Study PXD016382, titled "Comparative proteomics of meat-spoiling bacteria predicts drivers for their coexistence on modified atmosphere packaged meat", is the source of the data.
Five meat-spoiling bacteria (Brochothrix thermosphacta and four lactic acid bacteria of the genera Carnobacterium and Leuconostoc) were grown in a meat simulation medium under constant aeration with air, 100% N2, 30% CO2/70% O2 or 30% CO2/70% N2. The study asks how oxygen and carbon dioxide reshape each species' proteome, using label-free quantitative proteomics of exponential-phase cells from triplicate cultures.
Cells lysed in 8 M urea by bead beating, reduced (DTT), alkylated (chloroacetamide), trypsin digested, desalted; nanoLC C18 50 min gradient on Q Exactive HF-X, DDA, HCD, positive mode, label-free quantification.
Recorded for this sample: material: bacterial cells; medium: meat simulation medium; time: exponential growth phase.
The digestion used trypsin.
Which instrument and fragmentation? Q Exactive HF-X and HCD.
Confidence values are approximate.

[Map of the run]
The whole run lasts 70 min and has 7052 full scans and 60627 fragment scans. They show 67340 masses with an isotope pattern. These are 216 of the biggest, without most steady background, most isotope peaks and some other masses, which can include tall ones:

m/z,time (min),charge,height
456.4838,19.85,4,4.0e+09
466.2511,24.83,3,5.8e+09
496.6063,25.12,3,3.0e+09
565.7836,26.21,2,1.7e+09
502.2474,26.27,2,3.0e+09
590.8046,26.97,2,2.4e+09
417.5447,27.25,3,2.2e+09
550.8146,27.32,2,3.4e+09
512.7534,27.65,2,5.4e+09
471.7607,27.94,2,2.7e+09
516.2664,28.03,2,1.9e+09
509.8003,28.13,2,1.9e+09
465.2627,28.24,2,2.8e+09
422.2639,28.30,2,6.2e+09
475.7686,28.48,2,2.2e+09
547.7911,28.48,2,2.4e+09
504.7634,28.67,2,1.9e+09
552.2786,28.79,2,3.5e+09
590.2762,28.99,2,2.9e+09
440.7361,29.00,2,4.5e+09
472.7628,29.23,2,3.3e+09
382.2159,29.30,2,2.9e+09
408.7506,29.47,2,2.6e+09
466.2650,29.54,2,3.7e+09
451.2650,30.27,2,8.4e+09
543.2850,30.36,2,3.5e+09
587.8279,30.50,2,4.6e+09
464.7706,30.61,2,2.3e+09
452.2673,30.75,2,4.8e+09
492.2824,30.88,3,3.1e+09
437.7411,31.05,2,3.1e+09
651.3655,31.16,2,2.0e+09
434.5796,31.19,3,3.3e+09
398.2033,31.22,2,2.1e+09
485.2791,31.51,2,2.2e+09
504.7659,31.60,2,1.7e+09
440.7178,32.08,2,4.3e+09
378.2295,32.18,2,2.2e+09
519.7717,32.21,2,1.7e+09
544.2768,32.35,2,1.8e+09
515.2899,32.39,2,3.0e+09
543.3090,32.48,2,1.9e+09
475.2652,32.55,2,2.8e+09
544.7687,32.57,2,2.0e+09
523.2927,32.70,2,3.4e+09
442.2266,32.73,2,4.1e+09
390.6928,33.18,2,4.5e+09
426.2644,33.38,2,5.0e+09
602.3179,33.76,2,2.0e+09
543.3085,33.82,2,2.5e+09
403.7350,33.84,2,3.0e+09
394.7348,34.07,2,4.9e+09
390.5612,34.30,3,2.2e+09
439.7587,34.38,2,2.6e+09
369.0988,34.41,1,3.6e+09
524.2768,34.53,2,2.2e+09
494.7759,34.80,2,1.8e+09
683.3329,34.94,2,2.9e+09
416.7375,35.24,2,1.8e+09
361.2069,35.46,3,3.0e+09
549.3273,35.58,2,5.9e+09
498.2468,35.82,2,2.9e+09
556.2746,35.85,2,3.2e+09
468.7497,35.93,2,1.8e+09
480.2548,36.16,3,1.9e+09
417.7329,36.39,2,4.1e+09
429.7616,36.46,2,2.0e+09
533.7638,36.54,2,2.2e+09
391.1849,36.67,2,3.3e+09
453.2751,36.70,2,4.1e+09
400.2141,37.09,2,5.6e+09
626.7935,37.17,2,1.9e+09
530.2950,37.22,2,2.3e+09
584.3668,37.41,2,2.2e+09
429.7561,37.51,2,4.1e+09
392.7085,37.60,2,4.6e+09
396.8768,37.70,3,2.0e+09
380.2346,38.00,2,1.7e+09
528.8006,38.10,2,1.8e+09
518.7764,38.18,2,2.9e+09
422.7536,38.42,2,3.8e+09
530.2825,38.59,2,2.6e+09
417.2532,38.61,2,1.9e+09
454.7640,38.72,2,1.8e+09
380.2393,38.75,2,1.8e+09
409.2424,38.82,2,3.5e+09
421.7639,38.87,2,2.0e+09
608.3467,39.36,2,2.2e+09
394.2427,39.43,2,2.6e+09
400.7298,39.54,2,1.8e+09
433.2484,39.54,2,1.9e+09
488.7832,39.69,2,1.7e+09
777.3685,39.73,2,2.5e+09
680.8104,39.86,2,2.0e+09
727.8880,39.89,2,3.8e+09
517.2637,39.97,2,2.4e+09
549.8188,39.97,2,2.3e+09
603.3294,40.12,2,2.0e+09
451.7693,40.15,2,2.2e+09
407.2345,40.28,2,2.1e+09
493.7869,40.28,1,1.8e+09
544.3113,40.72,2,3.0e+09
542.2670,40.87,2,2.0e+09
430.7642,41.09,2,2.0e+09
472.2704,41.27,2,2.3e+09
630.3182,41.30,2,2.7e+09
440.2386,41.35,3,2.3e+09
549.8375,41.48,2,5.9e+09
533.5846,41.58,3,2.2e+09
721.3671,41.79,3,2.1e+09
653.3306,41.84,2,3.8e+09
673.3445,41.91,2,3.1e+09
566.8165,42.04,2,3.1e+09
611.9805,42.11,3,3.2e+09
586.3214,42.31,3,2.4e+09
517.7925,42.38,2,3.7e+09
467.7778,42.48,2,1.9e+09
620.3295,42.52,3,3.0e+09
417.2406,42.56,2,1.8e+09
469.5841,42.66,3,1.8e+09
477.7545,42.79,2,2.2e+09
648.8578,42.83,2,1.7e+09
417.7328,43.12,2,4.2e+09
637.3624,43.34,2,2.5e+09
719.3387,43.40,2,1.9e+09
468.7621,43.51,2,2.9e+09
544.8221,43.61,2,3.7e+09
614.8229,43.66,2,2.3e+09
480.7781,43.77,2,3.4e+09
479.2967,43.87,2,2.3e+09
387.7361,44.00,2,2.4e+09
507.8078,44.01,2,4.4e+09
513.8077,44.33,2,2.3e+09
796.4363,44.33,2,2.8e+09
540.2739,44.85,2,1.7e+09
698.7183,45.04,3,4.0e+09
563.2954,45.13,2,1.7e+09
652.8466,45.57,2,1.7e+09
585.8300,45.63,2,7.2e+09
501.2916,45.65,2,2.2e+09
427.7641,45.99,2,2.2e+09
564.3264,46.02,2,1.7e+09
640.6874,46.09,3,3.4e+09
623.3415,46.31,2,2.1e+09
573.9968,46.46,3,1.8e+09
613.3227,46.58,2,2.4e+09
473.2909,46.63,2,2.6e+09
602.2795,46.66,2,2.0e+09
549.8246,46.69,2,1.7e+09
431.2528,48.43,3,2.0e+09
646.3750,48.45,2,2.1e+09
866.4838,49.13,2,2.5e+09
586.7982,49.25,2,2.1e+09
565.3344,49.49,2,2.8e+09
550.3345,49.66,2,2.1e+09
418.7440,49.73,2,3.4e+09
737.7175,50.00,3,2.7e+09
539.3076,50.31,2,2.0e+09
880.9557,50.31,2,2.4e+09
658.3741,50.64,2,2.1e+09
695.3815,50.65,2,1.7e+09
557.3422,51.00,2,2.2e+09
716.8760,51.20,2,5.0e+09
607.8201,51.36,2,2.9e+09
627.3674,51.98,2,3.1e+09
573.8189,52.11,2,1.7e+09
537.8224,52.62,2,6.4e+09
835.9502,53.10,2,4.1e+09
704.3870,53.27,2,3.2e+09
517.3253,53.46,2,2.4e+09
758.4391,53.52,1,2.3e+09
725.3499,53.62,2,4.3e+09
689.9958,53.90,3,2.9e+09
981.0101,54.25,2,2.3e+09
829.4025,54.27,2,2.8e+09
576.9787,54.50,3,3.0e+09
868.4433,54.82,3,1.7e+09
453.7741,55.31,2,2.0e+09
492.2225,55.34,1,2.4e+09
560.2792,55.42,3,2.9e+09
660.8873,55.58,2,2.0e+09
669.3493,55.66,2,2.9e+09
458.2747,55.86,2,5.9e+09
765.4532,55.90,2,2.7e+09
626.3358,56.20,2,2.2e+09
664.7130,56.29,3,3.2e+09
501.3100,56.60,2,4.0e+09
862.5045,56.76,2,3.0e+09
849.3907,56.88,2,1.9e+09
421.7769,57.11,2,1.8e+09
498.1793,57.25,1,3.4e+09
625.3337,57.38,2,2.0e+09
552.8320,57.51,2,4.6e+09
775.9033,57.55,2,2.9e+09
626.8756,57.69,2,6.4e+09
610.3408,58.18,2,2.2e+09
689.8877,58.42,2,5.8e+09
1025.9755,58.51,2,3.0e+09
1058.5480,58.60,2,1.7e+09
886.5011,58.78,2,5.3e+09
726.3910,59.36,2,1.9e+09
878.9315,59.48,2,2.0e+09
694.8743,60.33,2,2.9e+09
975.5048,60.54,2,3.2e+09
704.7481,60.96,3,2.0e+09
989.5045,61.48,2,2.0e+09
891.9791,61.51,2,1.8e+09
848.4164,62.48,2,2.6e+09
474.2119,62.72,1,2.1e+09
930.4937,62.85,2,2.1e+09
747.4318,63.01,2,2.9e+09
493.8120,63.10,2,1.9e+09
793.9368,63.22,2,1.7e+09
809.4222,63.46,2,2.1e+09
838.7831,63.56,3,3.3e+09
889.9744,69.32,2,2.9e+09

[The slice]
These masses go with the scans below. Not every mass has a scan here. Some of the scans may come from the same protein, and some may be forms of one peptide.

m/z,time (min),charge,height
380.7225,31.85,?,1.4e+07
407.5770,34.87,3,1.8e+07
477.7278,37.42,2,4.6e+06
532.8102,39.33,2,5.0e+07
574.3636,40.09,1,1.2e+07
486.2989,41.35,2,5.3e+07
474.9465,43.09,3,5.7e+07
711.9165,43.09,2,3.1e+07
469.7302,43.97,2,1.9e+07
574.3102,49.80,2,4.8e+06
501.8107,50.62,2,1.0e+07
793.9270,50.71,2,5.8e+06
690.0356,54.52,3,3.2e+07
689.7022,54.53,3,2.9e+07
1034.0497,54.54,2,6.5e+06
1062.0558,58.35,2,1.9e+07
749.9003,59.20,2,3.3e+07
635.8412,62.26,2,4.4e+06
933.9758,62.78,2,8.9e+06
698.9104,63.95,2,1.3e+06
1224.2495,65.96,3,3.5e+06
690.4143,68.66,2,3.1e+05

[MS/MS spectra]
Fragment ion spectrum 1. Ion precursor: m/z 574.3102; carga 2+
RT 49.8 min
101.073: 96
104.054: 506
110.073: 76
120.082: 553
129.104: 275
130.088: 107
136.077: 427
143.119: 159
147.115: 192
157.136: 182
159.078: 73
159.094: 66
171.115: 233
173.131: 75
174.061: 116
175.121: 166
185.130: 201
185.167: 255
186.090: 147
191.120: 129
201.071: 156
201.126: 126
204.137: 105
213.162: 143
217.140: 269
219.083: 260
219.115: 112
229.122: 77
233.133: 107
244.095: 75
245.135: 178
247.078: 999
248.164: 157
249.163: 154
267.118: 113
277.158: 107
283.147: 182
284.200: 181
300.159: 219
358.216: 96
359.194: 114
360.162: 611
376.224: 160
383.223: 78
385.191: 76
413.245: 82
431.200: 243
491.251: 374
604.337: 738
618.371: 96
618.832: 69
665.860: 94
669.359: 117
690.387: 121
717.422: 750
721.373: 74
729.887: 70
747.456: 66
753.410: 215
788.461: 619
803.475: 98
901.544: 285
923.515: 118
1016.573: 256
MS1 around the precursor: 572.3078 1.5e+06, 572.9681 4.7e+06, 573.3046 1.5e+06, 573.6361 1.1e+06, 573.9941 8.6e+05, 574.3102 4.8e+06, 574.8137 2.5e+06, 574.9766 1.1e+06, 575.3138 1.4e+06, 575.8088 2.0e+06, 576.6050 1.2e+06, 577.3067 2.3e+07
Rank 1: MDLAIIDQTK - 0.99
Source protein: Endoribonuclease YbeY (ybeY, A0AB35G0E9)
Peak identities: 101.073 -> imm Q; 104.054 -> imm M; 129.104 -> y1-H2O; 130.088 -> y1-NH3; 147.115 -> y1; 157.136 -> internal LA-CO; 185.130 -> internal LA; 201.126 -> internal DL-CO; 219.083 -> a2; 229.122 -> internal DL; 244.095 -> internal DQ; 247.078 -> b2; 248.164 -> y2; 300.159 -> internal DLA; 358.216 -> y3-H2O; 359.194 -> y3-NH3; 360.162 -> b3; 376.224 -> y3; 413.245 -> internal DLAI; 431.200 -> b4; 491.251 -> y4; 604.337 -> y5; 717.422 -> y6; 788.461 -> y7; 901.544 -> y8; 1016.573 -> y9

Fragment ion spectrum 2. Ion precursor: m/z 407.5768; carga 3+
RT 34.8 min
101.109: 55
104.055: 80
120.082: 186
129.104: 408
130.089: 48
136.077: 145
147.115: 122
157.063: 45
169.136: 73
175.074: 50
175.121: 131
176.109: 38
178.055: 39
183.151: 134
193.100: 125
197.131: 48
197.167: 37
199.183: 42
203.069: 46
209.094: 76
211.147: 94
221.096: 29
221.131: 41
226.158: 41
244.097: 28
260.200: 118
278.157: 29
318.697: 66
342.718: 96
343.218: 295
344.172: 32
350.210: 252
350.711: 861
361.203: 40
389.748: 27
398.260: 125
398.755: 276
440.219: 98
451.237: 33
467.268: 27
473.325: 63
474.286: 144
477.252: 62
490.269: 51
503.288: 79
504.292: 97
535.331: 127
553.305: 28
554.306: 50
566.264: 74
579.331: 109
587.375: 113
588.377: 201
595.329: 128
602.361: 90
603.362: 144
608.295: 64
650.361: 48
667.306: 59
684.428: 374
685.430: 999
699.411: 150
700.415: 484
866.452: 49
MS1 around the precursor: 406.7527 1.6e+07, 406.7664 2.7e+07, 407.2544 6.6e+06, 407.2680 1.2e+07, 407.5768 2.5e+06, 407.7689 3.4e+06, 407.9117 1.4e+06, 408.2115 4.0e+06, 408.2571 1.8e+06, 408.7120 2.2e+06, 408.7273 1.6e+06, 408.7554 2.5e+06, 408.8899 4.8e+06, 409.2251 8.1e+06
Rank 1: KILDDYGLKR - 0.90
Source protein: Endoribonuclease YbeY (ybeY, A0AB35G0E9)
Peak identities: 101.109 -> a1; 136.077 -> imm Y; 169.136 -> b3-H2O++; 175.121 -> y1; 318.697 -> y5++; 451.237 -> b8-NH3++; 473.325 -> y4; 490.269 -> y8++; 866.452 -> y7
Further peaks fit a co-eluting peptide: IPVNELK (2+), giving 147.115 -> y1; 211.147 -> b2; 260.200 -> y2; 503.288 -> y4; 553.305 -> b5; 602.361 -> y5; 699.411 -> y6

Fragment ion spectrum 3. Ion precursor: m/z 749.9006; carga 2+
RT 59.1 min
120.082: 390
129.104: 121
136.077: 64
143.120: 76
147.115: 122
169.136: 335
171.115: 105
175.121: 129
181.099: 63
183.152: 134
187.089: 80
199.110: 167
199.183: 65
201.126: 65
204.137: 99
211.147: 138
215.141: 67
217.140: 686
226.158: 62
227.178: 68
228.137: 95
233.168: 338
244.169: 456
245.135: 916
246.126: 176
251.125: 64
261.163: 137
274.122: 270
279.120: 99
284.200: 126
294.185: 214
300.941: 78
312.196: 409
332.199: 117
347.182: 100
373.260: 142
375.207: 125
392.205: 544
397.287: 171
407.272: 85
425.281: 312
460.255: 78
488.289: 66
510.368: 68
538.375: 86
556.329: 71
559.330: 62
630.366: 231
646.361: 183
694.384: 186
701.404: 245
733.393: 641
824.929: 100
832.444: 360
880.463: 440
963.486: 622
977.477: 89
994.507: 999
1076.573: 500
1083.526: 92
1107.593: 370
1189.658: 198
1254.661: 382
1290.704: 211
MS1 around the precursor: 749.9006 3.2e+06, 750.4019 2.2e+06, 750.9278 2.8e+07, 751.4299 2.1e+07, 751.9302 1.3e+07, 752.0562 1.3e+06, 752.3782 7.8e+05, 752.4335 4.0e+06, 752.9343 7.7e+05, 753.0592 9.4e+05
Rank 1: IMFINFSSADVVR - 0.99
Source protein: PhoH-like protein (KII88_07820, A0AB35G1G3)
Peak identities: 120.082 -> imm F; 175.121 -> y1; 217.140 -> a2; 228.137 -> internal IN; 233.168 -> internal FI-CO; 245.135 -> b2; 251.125 -> internal MF-CO; 261.163 -> internal FI; 279.120 -> internal MF; 373.260 -> y3; 375.207 -> internal FIN; 392.205 -> b3; 488.289 -> y4; 559.330 -> y5; 646.361 -> y6; 733.393 -> y7; 880.463 -> y8; 977.477 -> y9-NH3; 994.507 -> y9; 1107.593 -> y10; 1254.661 -> y11

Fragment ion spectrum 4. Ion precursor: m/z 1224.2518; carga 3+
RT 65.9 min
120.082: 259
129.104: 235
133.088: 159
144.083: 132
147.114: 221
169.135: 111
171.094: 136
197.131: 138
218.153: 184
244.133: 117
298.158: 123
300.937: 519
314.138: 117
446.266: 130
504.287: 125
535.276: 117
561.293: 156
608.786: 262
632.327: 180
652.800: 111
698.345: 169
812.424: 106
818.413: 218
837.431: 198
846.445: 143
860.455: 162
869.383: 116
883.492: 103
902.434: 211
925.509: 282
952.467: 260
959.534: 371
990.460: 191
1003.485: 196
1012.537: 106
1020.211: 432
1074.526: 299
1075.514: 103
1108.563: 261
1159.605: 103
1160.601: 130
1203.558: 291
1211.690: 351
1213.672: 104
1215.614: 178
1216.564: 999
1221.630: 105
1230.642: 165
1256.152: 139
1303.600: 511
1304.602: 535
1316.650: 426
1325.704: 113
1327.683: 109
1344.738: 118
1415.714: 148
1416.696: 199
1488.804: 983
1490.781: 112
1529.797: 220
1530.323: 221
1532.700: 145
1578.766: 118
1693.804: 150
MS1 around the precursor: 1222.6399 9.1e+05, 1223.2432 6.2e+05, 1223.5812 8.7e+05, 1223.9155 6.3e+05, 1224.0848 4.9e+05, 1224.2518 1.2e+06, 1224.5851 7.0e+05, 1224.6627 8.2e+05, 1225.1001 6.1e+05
Rank 1: GVDKPTDVISFALEEGDDTFDLSPEGDWADDIAK at M+3 - 0.90
Source protein: Endoribonuclease YbeY (ybeY, A0AB35G0E9)
Peak identities: 120.082 -> imm F; 129.104 -> a2; 147.114 -> y1; 218.153 -> y2; 244.133 -> a3; 314.138 -> internal PTD; 446.266 -> y4; 561.293 -> y5; 608.786 -> y11++; 632.327 -> y6; 812.424 -> b8; 818.413 -> y7; 925.509 -> b9; 990.460 -> y9; 1012.537 -> b10; 1159.605 -> b11; 1160.601 -> b11 iso1; 1216.564 -> y11; 1230.642 -> b12; 1303.600 -> y12; 1304.602 -> y12 iso1; 1325.704 -> b13-H2O; 1416.696 -> y13

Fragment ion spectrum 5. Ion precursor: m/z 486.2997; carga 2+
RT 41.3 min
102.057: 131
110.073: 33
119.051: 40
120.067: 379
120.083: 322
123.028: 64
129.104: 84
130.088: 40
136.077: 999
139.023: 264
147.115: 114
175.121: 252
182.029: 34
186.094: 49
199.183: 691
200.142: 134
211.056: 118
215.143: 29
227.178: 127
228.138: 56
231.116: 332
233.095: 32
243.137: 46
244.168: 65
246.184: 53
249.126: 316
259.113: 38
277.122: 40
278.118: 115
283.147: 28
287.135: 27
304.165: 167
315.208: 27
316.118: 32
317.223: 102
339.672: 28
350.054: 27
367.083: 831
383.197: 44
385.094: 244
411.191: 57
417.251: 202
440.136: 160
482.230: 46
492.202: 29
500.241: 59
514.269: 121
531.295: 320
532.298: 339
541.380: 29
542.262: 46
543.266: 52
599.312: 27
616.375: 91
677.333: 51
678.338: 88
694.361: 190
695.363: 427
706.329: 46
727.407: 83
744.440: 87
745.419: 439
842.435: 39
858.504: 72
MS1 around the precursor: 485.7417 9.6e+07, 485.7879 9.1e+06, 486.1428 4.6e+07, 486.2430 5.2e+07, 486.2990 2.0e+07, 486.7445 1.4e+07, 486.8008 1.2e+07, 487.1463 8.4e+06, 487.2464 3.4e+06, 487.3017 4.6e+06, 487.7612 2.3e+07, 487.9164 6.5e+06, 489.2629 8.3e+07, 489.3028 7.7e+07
Rank 1: LIEEGLAVK - 0.95
Source protein: PhoH-like protein (KII88_07820, A0AB35G1G3)
Peak identities: 102.057 -> imm E; 129.104 -> y1-H2O; 130.088 -> y1-NH3; 147.115 -> y1; 199.183 -> a2; 227.178 -> b2; 244.168 -> y5++; 246.184 -> y2; 317.223 -> y3; 616.375 -> y6; 727.407 -> y7-H2O; 745.419 -> y7; 858.504 -> y8

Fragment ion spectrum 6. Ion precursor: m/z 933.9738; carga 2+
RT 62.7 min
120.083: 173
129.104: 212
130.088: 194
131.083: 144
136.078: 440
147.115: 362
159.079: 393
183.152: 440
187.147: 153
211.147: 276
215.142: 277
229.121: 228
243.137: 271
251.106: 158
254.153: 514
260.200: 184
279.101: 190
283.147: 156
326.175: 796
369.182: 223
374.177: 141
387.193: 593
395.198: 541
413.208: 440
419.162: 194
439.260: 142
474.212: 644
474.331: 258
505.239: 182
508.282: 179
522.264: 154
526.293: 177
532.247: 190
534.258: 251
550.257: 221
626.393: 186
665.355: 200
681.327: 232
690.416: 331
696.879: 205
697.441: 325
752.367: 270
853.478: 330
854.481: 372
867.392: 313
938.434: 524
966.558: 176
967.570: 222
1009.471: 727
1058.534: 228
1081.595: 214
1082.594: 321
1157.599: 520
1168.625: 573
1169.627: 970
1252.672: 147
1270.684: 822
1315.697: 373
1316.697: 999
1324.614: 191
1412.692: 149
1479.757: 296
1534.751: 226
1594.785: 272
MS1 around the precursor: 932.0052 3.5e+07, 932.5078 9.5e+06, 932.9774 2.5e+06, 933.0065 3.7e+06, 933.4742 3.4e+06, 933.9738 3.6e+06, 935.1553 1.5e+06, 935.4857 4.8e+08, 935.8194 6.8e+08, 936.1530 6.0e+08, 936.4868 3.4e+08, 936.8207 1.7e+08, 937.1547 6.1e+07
Rank 1: GTLDYFSDLYSETLIK at M+2 - 0.99
Source protein: PhoH-like protein (KII88_07820, A0AB35G1G3)
Peak identities: 120.083 -> imm F; 129.104 -> y1-H2O; 130.088 -> y1-NH3; 131.083 -> a2; 136.078 -> imm Y; 147.115 -> y1; 159.079 -> b2; 254.153 -> b3-H2O; 260.200 -> y2; 369.182 -> b4-H2O; 387.193 -> b4; 474.331 -> y4; 522.264 -> a5; 532.247 -> b5-H2O; 550.257 -> b5; 690.416 -> y6; 853.478 -> y7; 854.481 -> y7 iso1; 966.558 -> y8; 967.570 -> y8 iso1; 1081.595 -> y9; 1082.594 -> y9 iso1; 1168.625 -> y10; 1169.627 -> y10 iso1; 1315.697 -> y11; 1316.697 -> y11 iso1

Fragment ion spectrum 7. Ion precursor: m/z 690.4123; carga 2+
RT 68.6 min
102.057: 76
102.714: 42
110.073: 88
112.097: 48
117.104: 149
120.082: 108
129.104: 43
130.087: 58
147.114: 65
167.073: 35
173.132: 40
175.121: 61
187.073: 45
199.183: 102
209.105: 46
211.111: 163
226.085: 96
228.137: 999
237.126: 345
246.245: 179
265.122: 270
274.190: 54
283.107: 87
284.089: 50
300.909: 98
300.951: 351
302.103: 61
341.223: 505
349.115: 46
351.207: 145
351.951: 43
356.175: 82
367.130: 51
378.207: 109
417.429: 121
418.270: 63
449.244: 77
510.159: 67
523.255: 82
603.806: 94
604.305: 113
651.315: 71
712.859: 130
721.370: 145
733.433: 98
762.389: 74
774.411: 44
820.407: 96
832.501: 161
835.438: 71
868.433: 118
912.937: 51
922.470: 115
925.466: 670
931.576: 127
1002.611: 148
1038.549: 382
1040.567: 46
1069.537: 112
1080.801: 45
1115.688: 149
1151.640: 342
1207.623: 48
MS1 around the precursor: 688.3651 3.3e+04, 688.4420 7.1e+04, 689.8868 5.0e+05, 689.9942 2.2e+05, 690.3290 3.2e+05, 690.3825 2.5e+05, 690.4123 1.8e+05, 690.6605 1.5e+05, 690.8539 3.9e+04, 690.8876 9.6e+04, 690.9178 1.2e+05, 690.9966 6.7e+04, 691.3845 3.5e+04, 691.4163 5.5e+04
Rank 1: TYLAVVMAISALK - 0.80; TYLAVVMAIASLK - 0.10
More than one peptide fits the precursor and some of the fragments.
Peak identities under the best match: 129.104 -> y1-H2O; 130.087 -> y1-NH3; 147.114 -> y1; 237.126 -> a2; 265.122 -> b2; 378.207 -> b3; 418.270 -> y4; 449.244 -> b4; 733.433 -> y7; 832.501 -> y8; 931.576 -> y9; 1002.611 -> y10; 1115.688 -> y11

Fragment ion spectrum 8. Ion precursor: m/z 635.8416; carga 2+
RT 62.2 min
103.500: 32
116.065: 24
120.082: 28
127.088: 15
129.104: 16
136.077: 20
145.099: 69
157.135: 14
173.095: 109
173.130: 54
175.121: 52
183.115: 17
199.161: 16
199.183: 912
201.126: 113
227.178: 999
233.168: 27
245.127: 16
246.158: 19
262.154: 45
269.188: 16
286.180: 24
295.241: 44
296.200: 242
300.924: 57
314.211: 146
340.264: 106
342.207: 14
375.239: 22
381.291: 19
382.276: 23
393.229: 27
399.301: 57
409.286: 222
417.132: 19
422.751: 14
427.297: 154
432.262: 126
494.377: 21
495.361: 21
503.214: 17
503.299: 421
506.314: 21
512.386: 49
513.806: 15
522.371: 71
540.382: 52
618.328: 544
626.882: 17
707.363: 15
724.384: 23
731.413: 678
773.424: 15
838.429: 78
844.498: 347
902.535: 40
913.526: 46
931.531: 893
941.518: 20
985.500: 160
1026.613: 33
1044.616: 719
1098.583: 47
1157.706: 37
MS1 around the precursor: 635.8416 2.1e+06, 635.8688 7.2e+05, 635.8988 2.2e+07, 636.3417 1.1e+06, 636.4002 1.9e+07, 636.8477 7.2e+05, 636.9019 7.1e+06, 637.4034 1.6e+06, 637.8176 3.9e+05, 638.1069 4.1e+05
Rank 1: no peptide assigned

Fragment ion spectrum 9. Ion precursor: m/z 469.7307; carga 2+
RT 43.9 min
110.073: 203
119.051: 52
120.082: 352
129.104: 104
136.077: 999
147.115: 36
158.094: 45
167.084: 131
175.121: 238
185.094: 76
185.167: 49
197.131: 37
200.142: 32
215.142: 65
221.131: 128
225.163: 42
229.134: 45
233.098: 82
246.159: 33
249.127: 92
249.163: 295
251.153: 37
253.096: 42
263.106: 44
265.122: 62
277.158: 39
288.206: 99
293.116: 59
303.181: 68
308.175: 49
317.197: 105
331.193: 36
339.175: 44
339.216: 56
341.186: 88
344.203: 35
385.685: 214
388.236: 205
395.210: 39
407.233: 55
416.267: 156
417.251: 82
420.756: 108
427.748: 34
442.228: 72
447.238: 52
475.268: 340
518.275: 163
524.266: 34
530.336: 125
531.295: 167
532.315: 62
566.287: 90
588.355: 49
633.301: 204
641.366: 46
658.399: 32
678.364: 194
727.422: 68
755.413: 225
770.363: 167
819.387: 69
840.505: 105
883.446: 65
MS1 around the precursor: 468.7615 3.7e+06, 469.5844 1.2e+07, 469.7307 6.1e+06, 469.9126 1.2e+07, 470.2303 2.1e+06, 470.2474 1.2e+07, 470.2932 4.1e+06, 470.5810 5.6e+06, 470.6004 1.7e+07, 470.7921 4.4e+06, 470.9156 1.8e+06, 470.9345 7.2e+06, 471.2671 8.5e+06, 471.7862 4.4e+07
Rank 1: EMFDLQR - 0.99
Source protein: Endoribonuclease YbeY (ybeY, A0AB35G0E9)
Peak identities: 120.082 -> imm F; 158.094 -> y1-NH3; 175.121 -> y1; 233.098 -> a2; 303.181 -> y2; 416.267 -> y3; 531.295 -> y4; 678.364 -> y5
Further peaks fit a co-eluting peptide: GIHSFYNLSAAAR (3+), giving 246.159 -> y2; 308.175 -> b3; 317.197 -> y3; 388.236 -> y4; 395.210 -> b4; 475.268 -> y5; 588.355 -> y6; 819.387 -> b7

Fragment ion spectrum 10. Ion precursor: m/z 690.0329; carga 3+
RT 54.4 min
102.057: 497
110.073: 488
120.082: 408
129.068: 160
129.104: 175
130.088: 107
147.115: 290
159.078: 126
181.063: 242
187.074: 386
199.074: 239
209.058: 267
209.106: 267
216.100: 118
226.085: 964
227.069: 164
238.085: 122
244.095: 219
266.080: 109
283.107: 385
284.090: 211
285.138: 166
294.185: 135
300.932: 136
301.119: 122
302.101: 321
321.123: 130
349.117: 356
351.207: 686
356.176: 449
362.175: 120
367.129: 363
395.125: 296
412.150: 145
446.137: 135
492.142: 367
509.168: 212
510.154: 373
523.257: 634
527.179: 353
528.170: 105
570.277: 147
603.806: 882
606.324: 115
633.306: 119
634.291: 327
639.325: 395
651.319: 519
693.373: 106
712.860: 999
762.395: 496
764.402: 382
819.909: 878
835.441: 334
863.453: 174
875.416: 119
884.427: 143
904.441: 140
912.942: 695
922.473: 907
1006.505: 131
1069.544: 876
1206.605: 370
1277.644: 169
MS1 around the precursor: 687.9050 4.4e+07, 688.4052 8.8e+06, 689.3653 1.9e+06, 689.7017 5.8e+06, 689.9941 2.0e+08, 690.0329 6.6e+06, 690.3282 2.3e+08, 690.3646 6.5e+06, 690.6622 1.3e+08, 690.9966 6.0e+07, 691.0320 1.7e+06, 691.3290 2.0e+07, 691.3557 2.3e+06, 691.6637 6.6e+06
Rank 1: no confident match

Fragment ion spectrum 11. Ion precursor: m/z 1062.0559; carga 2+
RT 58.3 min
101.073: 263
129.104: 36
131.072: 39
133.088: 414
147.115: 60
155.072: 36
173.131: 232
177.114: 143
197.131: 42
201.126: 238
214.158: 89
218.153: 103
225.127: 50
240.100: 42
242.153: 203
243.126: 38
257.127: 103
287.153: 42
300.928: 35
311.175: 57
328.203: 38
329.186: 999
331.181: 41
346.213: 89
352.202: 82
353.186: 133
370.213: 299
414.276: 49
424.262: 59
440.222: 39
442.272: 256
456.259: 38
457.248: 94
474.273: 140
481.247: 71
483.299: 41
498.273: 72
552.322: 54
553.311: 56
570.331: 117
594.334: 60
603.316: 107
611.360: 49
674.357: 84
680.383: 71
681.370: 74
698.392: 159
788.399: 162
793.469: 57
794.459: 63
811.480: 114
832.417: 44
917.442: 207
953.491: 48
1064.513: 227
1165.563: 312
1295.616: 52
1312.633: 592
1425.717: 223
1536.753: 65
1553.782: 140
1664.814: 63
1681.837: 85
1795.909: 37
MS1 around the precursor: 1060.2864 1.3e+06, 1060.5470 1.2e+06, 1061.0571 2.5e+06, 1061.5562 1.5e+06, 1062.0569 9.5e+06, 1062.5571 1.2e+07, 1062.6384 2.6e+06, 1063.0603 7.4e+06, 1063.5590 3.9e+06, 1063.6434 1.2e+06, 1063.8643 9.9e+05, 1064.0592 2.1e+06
Rank 1: SIQIQQIFTFENAEQQAK - 0.99
Source protein: PhoH-like protein (KII88_07820, A0AB35G1G3)
Peak identities: 101.073 -> imm Q; 129.104 -> y1-H2O; 147.115 -> y1; 173.131 -> a2; 201.126 -> b2; 214.158 -> internal IQ-CO; 218.153 -> y2; 242.153 -> internal IQ; 257.127 -> internal QQ; 311.175 -> b3-H2O; 328.203 -> y3-H2O; 329.186 -> b3; 346.213 -> y3; 370.213 -> internal QIQ; 414.276 -> a4; 424.262 -> b4-H2O; 442.272 -> b4; 456.259 -> y4-H2O; 457.248 -> y4-NH3; 474.273 -> y4; 483.299 -> internal IQIQ; 498.273 -> internal QIQQ; 552.322 -> b5-H2O; 570.331 -> b5; 603.316 -> y5; 674.357 -> y6; 680.383 -> b6-H2O; 681.370 -> b6-NH3; 698.392 -> b6; 788.399 -> y7; 793.469 -> b7-H2O; 811.480 -> b7; 832.417 -> y14-H2O++; 917.442 -> y8; 953.491 -> y16-NH3++; 1064.513 -> y9; 1165.563 -> y10; 1295.616 -> y11-NH3; 1312.633 -> y11; 1425.717 -> y12; 1536.753 -> y13-NH3; 1553.782 -> y13; 1664.814 -> y14-NH3; 1681.837 -> y14

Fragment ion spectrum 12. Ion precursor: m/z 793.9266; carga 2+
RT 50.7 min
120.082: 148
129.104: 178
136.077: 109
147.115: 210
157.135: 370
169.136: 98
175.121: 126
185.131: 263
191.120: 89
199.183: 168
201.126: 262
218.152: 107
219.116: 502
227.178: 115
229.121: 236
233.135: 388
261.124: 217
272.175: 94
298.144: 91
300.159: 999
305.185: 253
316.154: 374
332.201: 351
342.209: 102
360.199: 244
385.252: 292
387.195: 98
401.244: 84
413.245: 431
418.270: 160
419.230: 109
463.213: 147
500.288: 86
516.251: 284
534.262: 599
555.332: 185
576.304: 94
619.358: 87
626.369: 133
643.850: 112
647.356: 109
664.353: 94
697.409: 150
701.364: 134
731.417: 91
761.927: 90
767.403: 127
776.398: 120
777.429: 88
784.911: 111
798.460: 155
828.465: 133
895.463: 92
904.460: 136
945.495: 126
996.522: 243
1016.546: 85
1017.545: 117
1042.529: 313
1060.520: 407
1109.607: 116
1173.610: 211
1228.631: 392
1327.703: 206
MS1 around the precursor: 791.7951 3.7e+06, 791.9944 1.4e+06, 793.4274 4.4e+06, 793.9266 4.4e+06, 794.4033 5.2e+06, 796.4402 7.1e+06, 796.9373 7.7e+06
Rank 1: AIDLLDM[Oxidation]TAAHLSAK at M+1 - 0.90; M[Oxidation]IVNGDISQIDLPR - 0.05
More than one peptide fits the precursor and some of the fragments.
Source protein: ATP-dependent Clp protease ATP-binding subunit (KII88_08540, A0AB35G192)
Peak identities under the best match: 129.104 -> y1-H2O; 147.115 -> y1; 157.135 -> a2; 185.131 -> b2; 201.126 -> y2-NH3; 218.152 -> y2; 300.159 -> b3; 305.185 -> y3; 342.209 -> internal IDL; 385.252 -> a4; 401.244 -> y4-NH3; 413.245 -> b4; 418.270 -> y4; 555.332 -> y5; 626.369 -> y6; 643.850 -> y12++; 697.409 -> y7; 701.364 -> y13++; 784.911 -> prec-NH3++; 798.460 -> y8; 945.495 -> y9; 996.522 -> y10-CH4SO; 1060.520 -> y10; 1109.607 -> y11-CH4SO; 1173.610 -> y11

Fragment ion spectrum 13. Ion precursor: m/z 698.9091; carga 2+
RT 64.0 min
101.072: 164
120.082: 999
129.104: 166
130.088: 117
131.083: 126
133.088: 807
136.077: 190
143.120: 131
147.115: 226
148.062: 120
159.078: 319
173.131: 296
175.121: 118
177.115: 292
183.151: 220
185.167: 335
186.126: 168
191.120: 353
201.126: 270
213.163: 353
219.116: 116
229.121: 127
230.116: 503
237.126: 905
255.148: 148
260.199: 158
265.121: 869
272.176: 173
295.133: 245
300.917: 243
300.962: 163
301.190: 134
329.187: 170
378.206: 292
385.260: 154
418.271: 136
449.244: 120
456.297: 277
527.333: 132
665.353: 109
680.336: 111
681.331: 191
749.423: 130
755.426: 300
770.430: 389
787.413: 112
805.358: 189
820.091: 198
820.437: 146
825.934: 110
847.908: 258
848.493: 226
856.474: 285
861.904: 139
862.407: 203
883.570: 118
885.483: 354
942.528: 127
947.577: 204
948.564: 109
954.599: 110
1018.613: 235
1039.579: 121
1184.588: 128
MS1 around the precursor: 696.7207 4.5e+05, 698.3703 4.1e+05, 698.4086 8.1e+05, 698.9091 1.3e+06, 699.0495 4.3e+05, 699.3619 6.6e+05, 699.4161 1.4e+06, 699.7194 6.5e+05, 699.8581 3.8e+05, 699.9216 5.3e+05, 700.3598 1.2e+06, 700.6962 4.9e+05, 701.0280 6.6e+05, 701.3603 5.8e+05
Rank 1: TYLAVVM[Oxidation]AIASLK at M+1 - 0.90; TYLAVVM[Oxidation]AISALK at M+1 - 0.10
More than one peptide fits the precursor and some of the fragments.
Source protein: PhoH-like protein (KII88_07820, A0AB35G1G3)
Peak identities under the best match: 129.104 -> y1-H2O; 130.088 -> y1-NH3; 136.077 -> imm Y; 147.115 -> y1; 237.126 -> a2; 260.199 -> y2; 265.121 -> b2; 378.206 -> b3; 418.271 -> y4; 449.244 -> b4; 749.423 -> y7; 848.493 -> y8; 883.570 -> y9-CH4SO; 947.577 -> y9; 1018.613 -> y10

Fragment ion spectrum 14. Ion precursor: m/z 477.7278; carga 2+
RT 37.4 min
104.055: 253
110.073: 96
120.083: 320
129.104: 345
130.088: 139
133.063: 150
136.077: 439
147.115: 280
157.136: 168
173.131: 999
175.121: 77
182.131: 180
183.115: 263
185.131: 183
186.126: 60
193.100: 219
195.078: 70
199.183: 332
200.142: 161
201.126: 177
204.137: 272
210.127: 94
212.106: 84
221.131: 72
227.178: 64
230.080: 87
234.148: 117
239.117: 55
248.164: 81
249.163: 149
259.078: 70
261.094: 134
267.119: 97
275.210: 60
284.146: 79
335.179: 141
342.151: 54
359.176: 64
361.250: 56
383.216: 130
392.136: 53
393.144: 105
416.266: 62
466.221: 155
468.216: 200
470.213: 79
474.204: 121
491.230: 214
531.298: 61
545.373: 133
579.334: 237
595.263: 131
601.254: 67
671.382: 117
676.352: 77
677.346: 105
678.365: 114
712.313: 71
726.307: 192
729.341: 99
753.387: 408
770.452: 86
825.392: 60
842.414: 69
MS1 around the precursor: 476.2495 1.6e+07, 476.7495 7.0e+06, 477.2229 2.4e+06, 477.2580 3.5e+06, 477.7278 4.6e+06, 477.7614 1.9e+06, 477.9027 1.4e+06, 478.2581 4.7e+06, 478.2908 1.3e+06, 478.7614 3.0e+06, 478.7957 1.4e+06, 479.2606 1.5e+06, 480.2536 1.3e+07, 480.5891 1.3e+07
Against scan 9, this peptide measures about 15.99 Da heavier. Shared peaks include that scan's y1, y3, y4 and y5.
Rank 1: EM[Oxidation]FDLQR - 0.90
Source protein: Endoribonuclease YbeY (ybeY, A0AB35G0E9)
Peak identities: 104.055 -> imm M; 120.083 -> imm F; 175.121 -> y1; 259.078 -> b2-H2O; 416.266 -> y3; 531.298 -> y4; 678.365 -> y5
Further peaks fit a co-eluting peptide: QVMEMMGK (2+), giving 147.115 -> y1; 204.137 -> y2; 335.179 -> y3; 359.176 -> b3; 466.221 -> y4; 595.263 -> y5; 726.307 -> y6

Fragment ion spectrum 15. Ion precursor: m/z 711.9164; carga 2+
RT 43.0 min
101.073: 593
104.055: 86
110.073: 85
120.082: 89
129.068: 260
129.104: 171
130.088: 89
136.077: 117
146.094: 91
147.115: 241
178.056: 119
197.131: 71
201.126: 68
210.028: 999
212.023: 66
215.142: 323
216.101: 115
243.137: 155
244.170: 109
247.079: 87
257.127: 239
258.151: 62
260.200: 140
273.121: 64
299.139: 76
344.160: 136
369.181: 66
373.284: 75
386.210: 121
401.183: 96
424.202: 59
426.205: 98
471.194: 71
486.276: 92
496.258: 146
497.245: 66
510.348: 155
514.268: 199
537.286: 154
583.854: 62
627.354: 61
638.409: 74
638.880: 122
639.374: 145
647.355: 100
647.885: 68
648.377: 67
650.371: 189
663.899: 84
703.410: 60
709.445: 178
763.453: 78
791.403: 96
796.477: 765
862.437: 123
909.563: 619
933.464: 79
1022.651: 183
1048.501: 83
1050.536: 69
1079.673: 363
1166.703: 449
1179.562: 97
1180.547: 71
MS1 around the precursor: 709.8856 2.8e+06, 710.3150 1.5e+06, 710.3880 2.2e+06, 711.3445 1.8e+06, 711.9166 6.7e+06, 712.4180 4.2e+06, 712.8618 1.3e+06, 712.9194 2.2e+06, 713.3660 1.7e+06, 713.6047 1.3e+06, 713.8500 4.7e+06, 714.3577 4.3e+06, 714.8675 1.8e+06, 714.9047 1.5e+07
Rank 1: GAQSGLISAQHILK - 0.99
Source protein: PhoH-like protein (KII88_07820, A0AB35G1G3)
Peak identities: 101.073 -> a2; 110.073 -> imm H; 129.068 -> b2; 129.104 -> y1-H2O; 130.088 -> y1-NH3; 147.115 -> y1; 201.126 -> internal IS; 216.101 -> internal QS; 257.127 -> b3; 260.200 -> y2; 273.121 -> internal QSG; 344.160 -> b4; 373.284 -> y3; 386.210 -> internal QSGL; 401.183 -> b5; 424.202 -> internal SAQH; 486.276 -> a6; 496.258 -> b6-H2O; 497.245 -> b6-NH3; 510.348 -> y4; 514.268 -> b6; 583.854 -> y11++; 627.354 -> b7; 638.409 -> y5; 638.880 -> y12-H2O++; 639.374 -> y12-NH3++; 647.885 -> y12++; 709.445 -> y6; 796.477 -> y7; 909.563 -> y8; 1022.651 -> y9; 1050.536 -> b11; 1079.673 -> y10; 1166.703 -> y11

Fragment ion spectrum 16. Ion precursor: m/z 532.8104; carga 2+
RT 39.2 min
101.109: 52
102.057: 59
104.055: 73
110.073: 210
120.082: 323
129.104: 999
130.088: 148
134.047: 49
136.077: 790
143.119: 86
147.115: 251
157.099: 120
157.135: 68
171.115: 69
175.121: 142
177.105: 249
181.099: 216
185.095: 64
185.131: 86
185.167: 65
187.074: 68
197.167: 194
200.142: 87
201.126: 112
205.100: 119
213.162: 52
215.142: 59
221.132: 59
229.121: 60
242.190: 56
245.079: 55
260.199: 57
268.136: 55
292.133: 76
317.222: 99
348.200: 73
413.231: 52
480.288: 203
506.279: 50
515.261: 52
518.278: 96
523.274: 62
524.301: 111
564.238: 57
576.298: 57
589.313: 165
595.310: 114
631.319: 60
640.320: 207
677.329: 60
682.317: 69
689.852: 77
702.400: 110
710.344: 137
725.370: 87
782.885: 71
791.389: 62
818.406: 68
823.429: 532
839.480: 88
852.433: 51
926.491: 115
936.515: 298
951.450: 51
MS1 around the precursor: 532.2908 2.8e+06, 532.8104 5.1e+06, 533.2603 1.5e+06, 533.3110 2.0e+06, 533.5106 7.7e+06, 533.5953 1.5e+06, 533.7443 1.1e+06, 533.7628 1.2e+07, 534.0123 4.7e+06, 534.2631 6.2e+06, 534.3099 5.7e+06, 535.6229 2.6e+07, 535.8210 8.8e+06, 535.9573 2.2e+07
Rank 1: KILDDYGLK - 0.99
Source protein: Endoribonuclease YbeY (ybeY, A0AB35G0E9)
Peak identities: 101.109 -> a1; 129.104 -> y1-H2O; 130.088 -> y1-NH3; 136.077 -> imm Y; 147.115 -> y1; 242.190 -> b2; 260.199 -> y2; 317.222 -> y3; 480.288 -> y4; 524.301 -> prec-NH3++; 710.344 -> y6; 823.429 -> y7; 936.515 -> y8
Further peaks fit a co-eluting peptide: YQGFADAVSEHSHLATQNR (4+), giving 175.121 -> y1; 292.133 -> b2; 518.278 -> y4; 589.313 -> y5; 702.400 -> y6; 926.491 -> y8

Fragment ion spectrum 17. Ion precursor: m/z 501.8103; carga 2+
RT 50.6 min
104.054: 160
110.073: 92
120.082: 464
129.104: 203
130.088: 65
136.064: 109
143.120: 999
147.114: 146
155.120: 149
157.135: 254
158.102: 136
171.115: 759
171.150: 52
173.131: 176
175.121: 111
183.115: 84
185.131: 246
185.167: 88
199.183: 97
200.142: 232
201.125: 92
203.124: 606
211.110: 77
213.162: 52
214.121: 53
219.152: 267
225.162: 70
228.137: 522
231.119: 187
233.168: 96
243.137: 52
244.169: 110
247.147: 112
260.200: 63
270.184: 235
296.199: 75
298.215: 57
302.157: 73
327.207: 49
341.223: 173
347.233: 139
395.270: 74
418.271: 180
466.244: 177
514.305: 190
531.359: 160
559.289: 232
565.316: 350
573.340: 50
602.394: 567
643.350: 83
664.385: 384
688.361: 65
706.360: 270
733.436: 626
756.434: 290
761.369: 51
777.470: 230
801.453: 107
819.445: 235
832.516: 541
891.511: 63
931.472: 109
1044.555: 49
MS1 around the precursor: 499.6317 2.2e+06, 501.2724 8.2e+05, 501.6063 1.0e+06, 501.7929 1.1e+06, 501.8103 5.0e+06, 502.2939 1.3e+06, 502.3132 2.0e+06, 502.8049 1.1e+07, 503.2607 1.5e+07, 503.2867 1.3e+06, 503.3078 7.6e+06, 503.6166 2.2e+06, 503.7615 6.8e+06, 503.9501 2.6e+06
Rank 1: AVVMAIASLK - 0.99
Source protein: PhoH-like protein (KII88_07820, A0AB35G1G3)
Peak identities: 104.054 -> imm M; 129.104 -> y1-H2O; 130.088 -> y1-NH3; 143.120 -> a2; 147.114 -> y1; 171.115 -> b2; 260.200 -> y2; 270.184 -> b3; 302.157 -> internal VMA; 347.233 -> y3; 418.271 -> y4; 531.359 -> y5; 602.394 -> y6; 733.436 -> y7

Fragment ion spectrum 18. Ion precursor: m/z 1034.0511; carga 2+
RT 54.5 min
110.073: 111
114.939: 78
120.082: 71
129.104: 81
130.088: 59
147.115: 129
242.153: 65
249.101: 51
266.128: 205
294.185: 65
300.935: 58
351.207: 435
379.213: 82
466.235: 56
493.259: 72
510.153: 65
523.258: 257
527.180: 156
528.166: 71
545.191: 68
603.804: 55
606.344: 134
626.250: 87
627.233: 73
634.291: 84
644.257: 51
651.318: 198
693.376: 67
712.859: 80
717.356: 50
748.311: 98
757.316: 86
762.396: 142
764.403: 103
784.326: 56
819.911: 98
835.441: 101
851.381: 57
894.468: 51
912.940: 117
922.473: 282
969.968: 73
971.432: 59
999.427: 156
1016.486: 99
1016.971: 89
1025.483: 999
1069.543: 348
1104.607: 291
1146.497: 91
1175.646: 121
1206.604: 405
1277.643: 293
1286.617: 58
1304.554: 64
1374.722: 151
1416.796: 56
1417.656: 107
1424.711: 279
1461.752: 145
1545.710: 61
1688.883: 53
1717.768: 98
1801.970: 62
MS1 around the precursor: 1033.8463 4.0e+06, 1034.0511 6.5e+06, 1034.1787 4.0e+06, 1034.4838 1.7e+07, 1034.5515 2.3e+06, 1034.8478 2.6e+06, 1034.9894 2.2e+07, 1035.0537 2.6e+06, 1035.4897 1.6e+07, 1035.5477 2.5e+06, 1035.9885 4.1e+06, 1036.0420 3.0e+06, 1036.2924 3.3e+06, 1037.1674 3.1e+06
Rank 1: HQINISPTDVVSAVTMAQR - 0.90
Source protein: PhoH-like protein (KII88_07820, A0AB35G1G3)
Peak identities: 110.073 -> imm H; 249.101 -> b2-NH3; 266.128 -> b2; 379.213 -> b3; 493.259 -> b4; 606.344 -> b5; 693.376 -> b6; 1374.722 -> y13; 1461.752 -> y14; 1688.883 -> y16; 1801.970 -> y17
Further peaks fit a co-eluting peptide: ENGEDVFAHFSAIQGDGFK (2+), giving 147.115 -> y1; 294.185 -> y2; 351.207 -> y3; 466.235 -> y4; 523.258 -> y5; 545.191 -> b5; 644.257 -> b6; 651.318 -> y6; 764.403 -> y7; 835.441 -> y8; 922.473 -> y9; 999.427 -> b9; 1069.543 -> y10; 1146.497 -> b10; 1206.604 -> y11; 1277.643 -> y12; 1417.656 -> b13; 1424.711 -> y13; 1545.710 -> b14; 1717.768 -> b16

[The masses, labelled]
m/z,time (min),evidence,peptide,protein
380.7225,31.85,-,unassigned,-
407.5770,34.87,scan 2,KILDDYGLKR,ybeY
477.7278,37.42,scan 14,EM[Oxidation]FDLQR,ybeY
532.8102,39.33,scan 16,KILDDYGLK,ybeY
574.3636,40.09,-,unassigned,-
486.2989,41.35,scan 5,LIEEGLAVK,PhoH-like protein (A0AB35G1G3)
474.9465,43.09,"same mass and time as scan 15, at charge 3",GAQSGLISAQHILK,PhoH-like protein (A0AB35G1G3)
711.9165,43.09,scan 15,GAQSGLISAQHILK,PhoH-like protein (A0AB35G1G3)
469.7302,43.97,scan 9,EMFDLQR,ybeY
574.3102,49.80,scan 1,MDLAIIDQTK,ybeY
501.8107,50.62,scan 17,AVVMAIASLK,PhoH-like protein (A0AB35G1G3)
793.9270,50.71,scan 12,AIDLLDM[Oxidation]TAAHLSAK at M+1,ATP-dependent Clp protease ATP-binding subunit (A0AB35G192)
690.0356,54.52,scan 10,unassigned,-
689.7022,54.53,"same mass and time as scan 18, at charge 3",HQINISPTDVVSAVTMAQR,PhoH-like protein (A0AB35G1G3)
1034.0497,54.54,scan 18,HQINISPTDVVSAVTMAQR,PhoH-like protein (A0AB35G1G3)
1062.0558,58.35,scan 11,SIQIQQIFTFENAEQQAK,PhoH-like protein (A0AB35G1G3)
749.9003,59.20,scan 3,IMFINFSSADVVR,PhoH-like protein (A0AB35G1G3)
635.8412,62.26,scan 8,unassigned,-
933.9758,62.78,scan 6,GTLDYFSDLYSETLIK at M+2,PhoH-like protein (A0AB35G1G3)
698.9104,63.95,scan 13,TYLAVVM[Oxidation]AIASLK at M+1,PhoH-like protein (A0AB35G1G3)
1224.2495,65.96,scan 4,GVDKPTDVISFALEEGDDTFDLSPEGDWADDIAK at M+3,ybeY
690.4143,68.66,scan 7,TYLAVVMAISALK (uncertain),-

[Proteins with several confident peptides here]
- Scans 1, 2, 4, 9, 14 and 16: 5 peptides of Endoribonuclease YbeY (ybeY, A0AB35G0E9). These scans cover residues 1-10, 59-92 and 144-160 of its 160 residues.
- Scans 3, 5, 6, 11, 13, 15, 17 and 18: 8 peptides of PhoH-like protein (KII88_07820, A0AB35G1G3). These scans cover residues 2-19, 30-38, 71-105, 143-155, 273-286 and 291-303 of its 336 residues.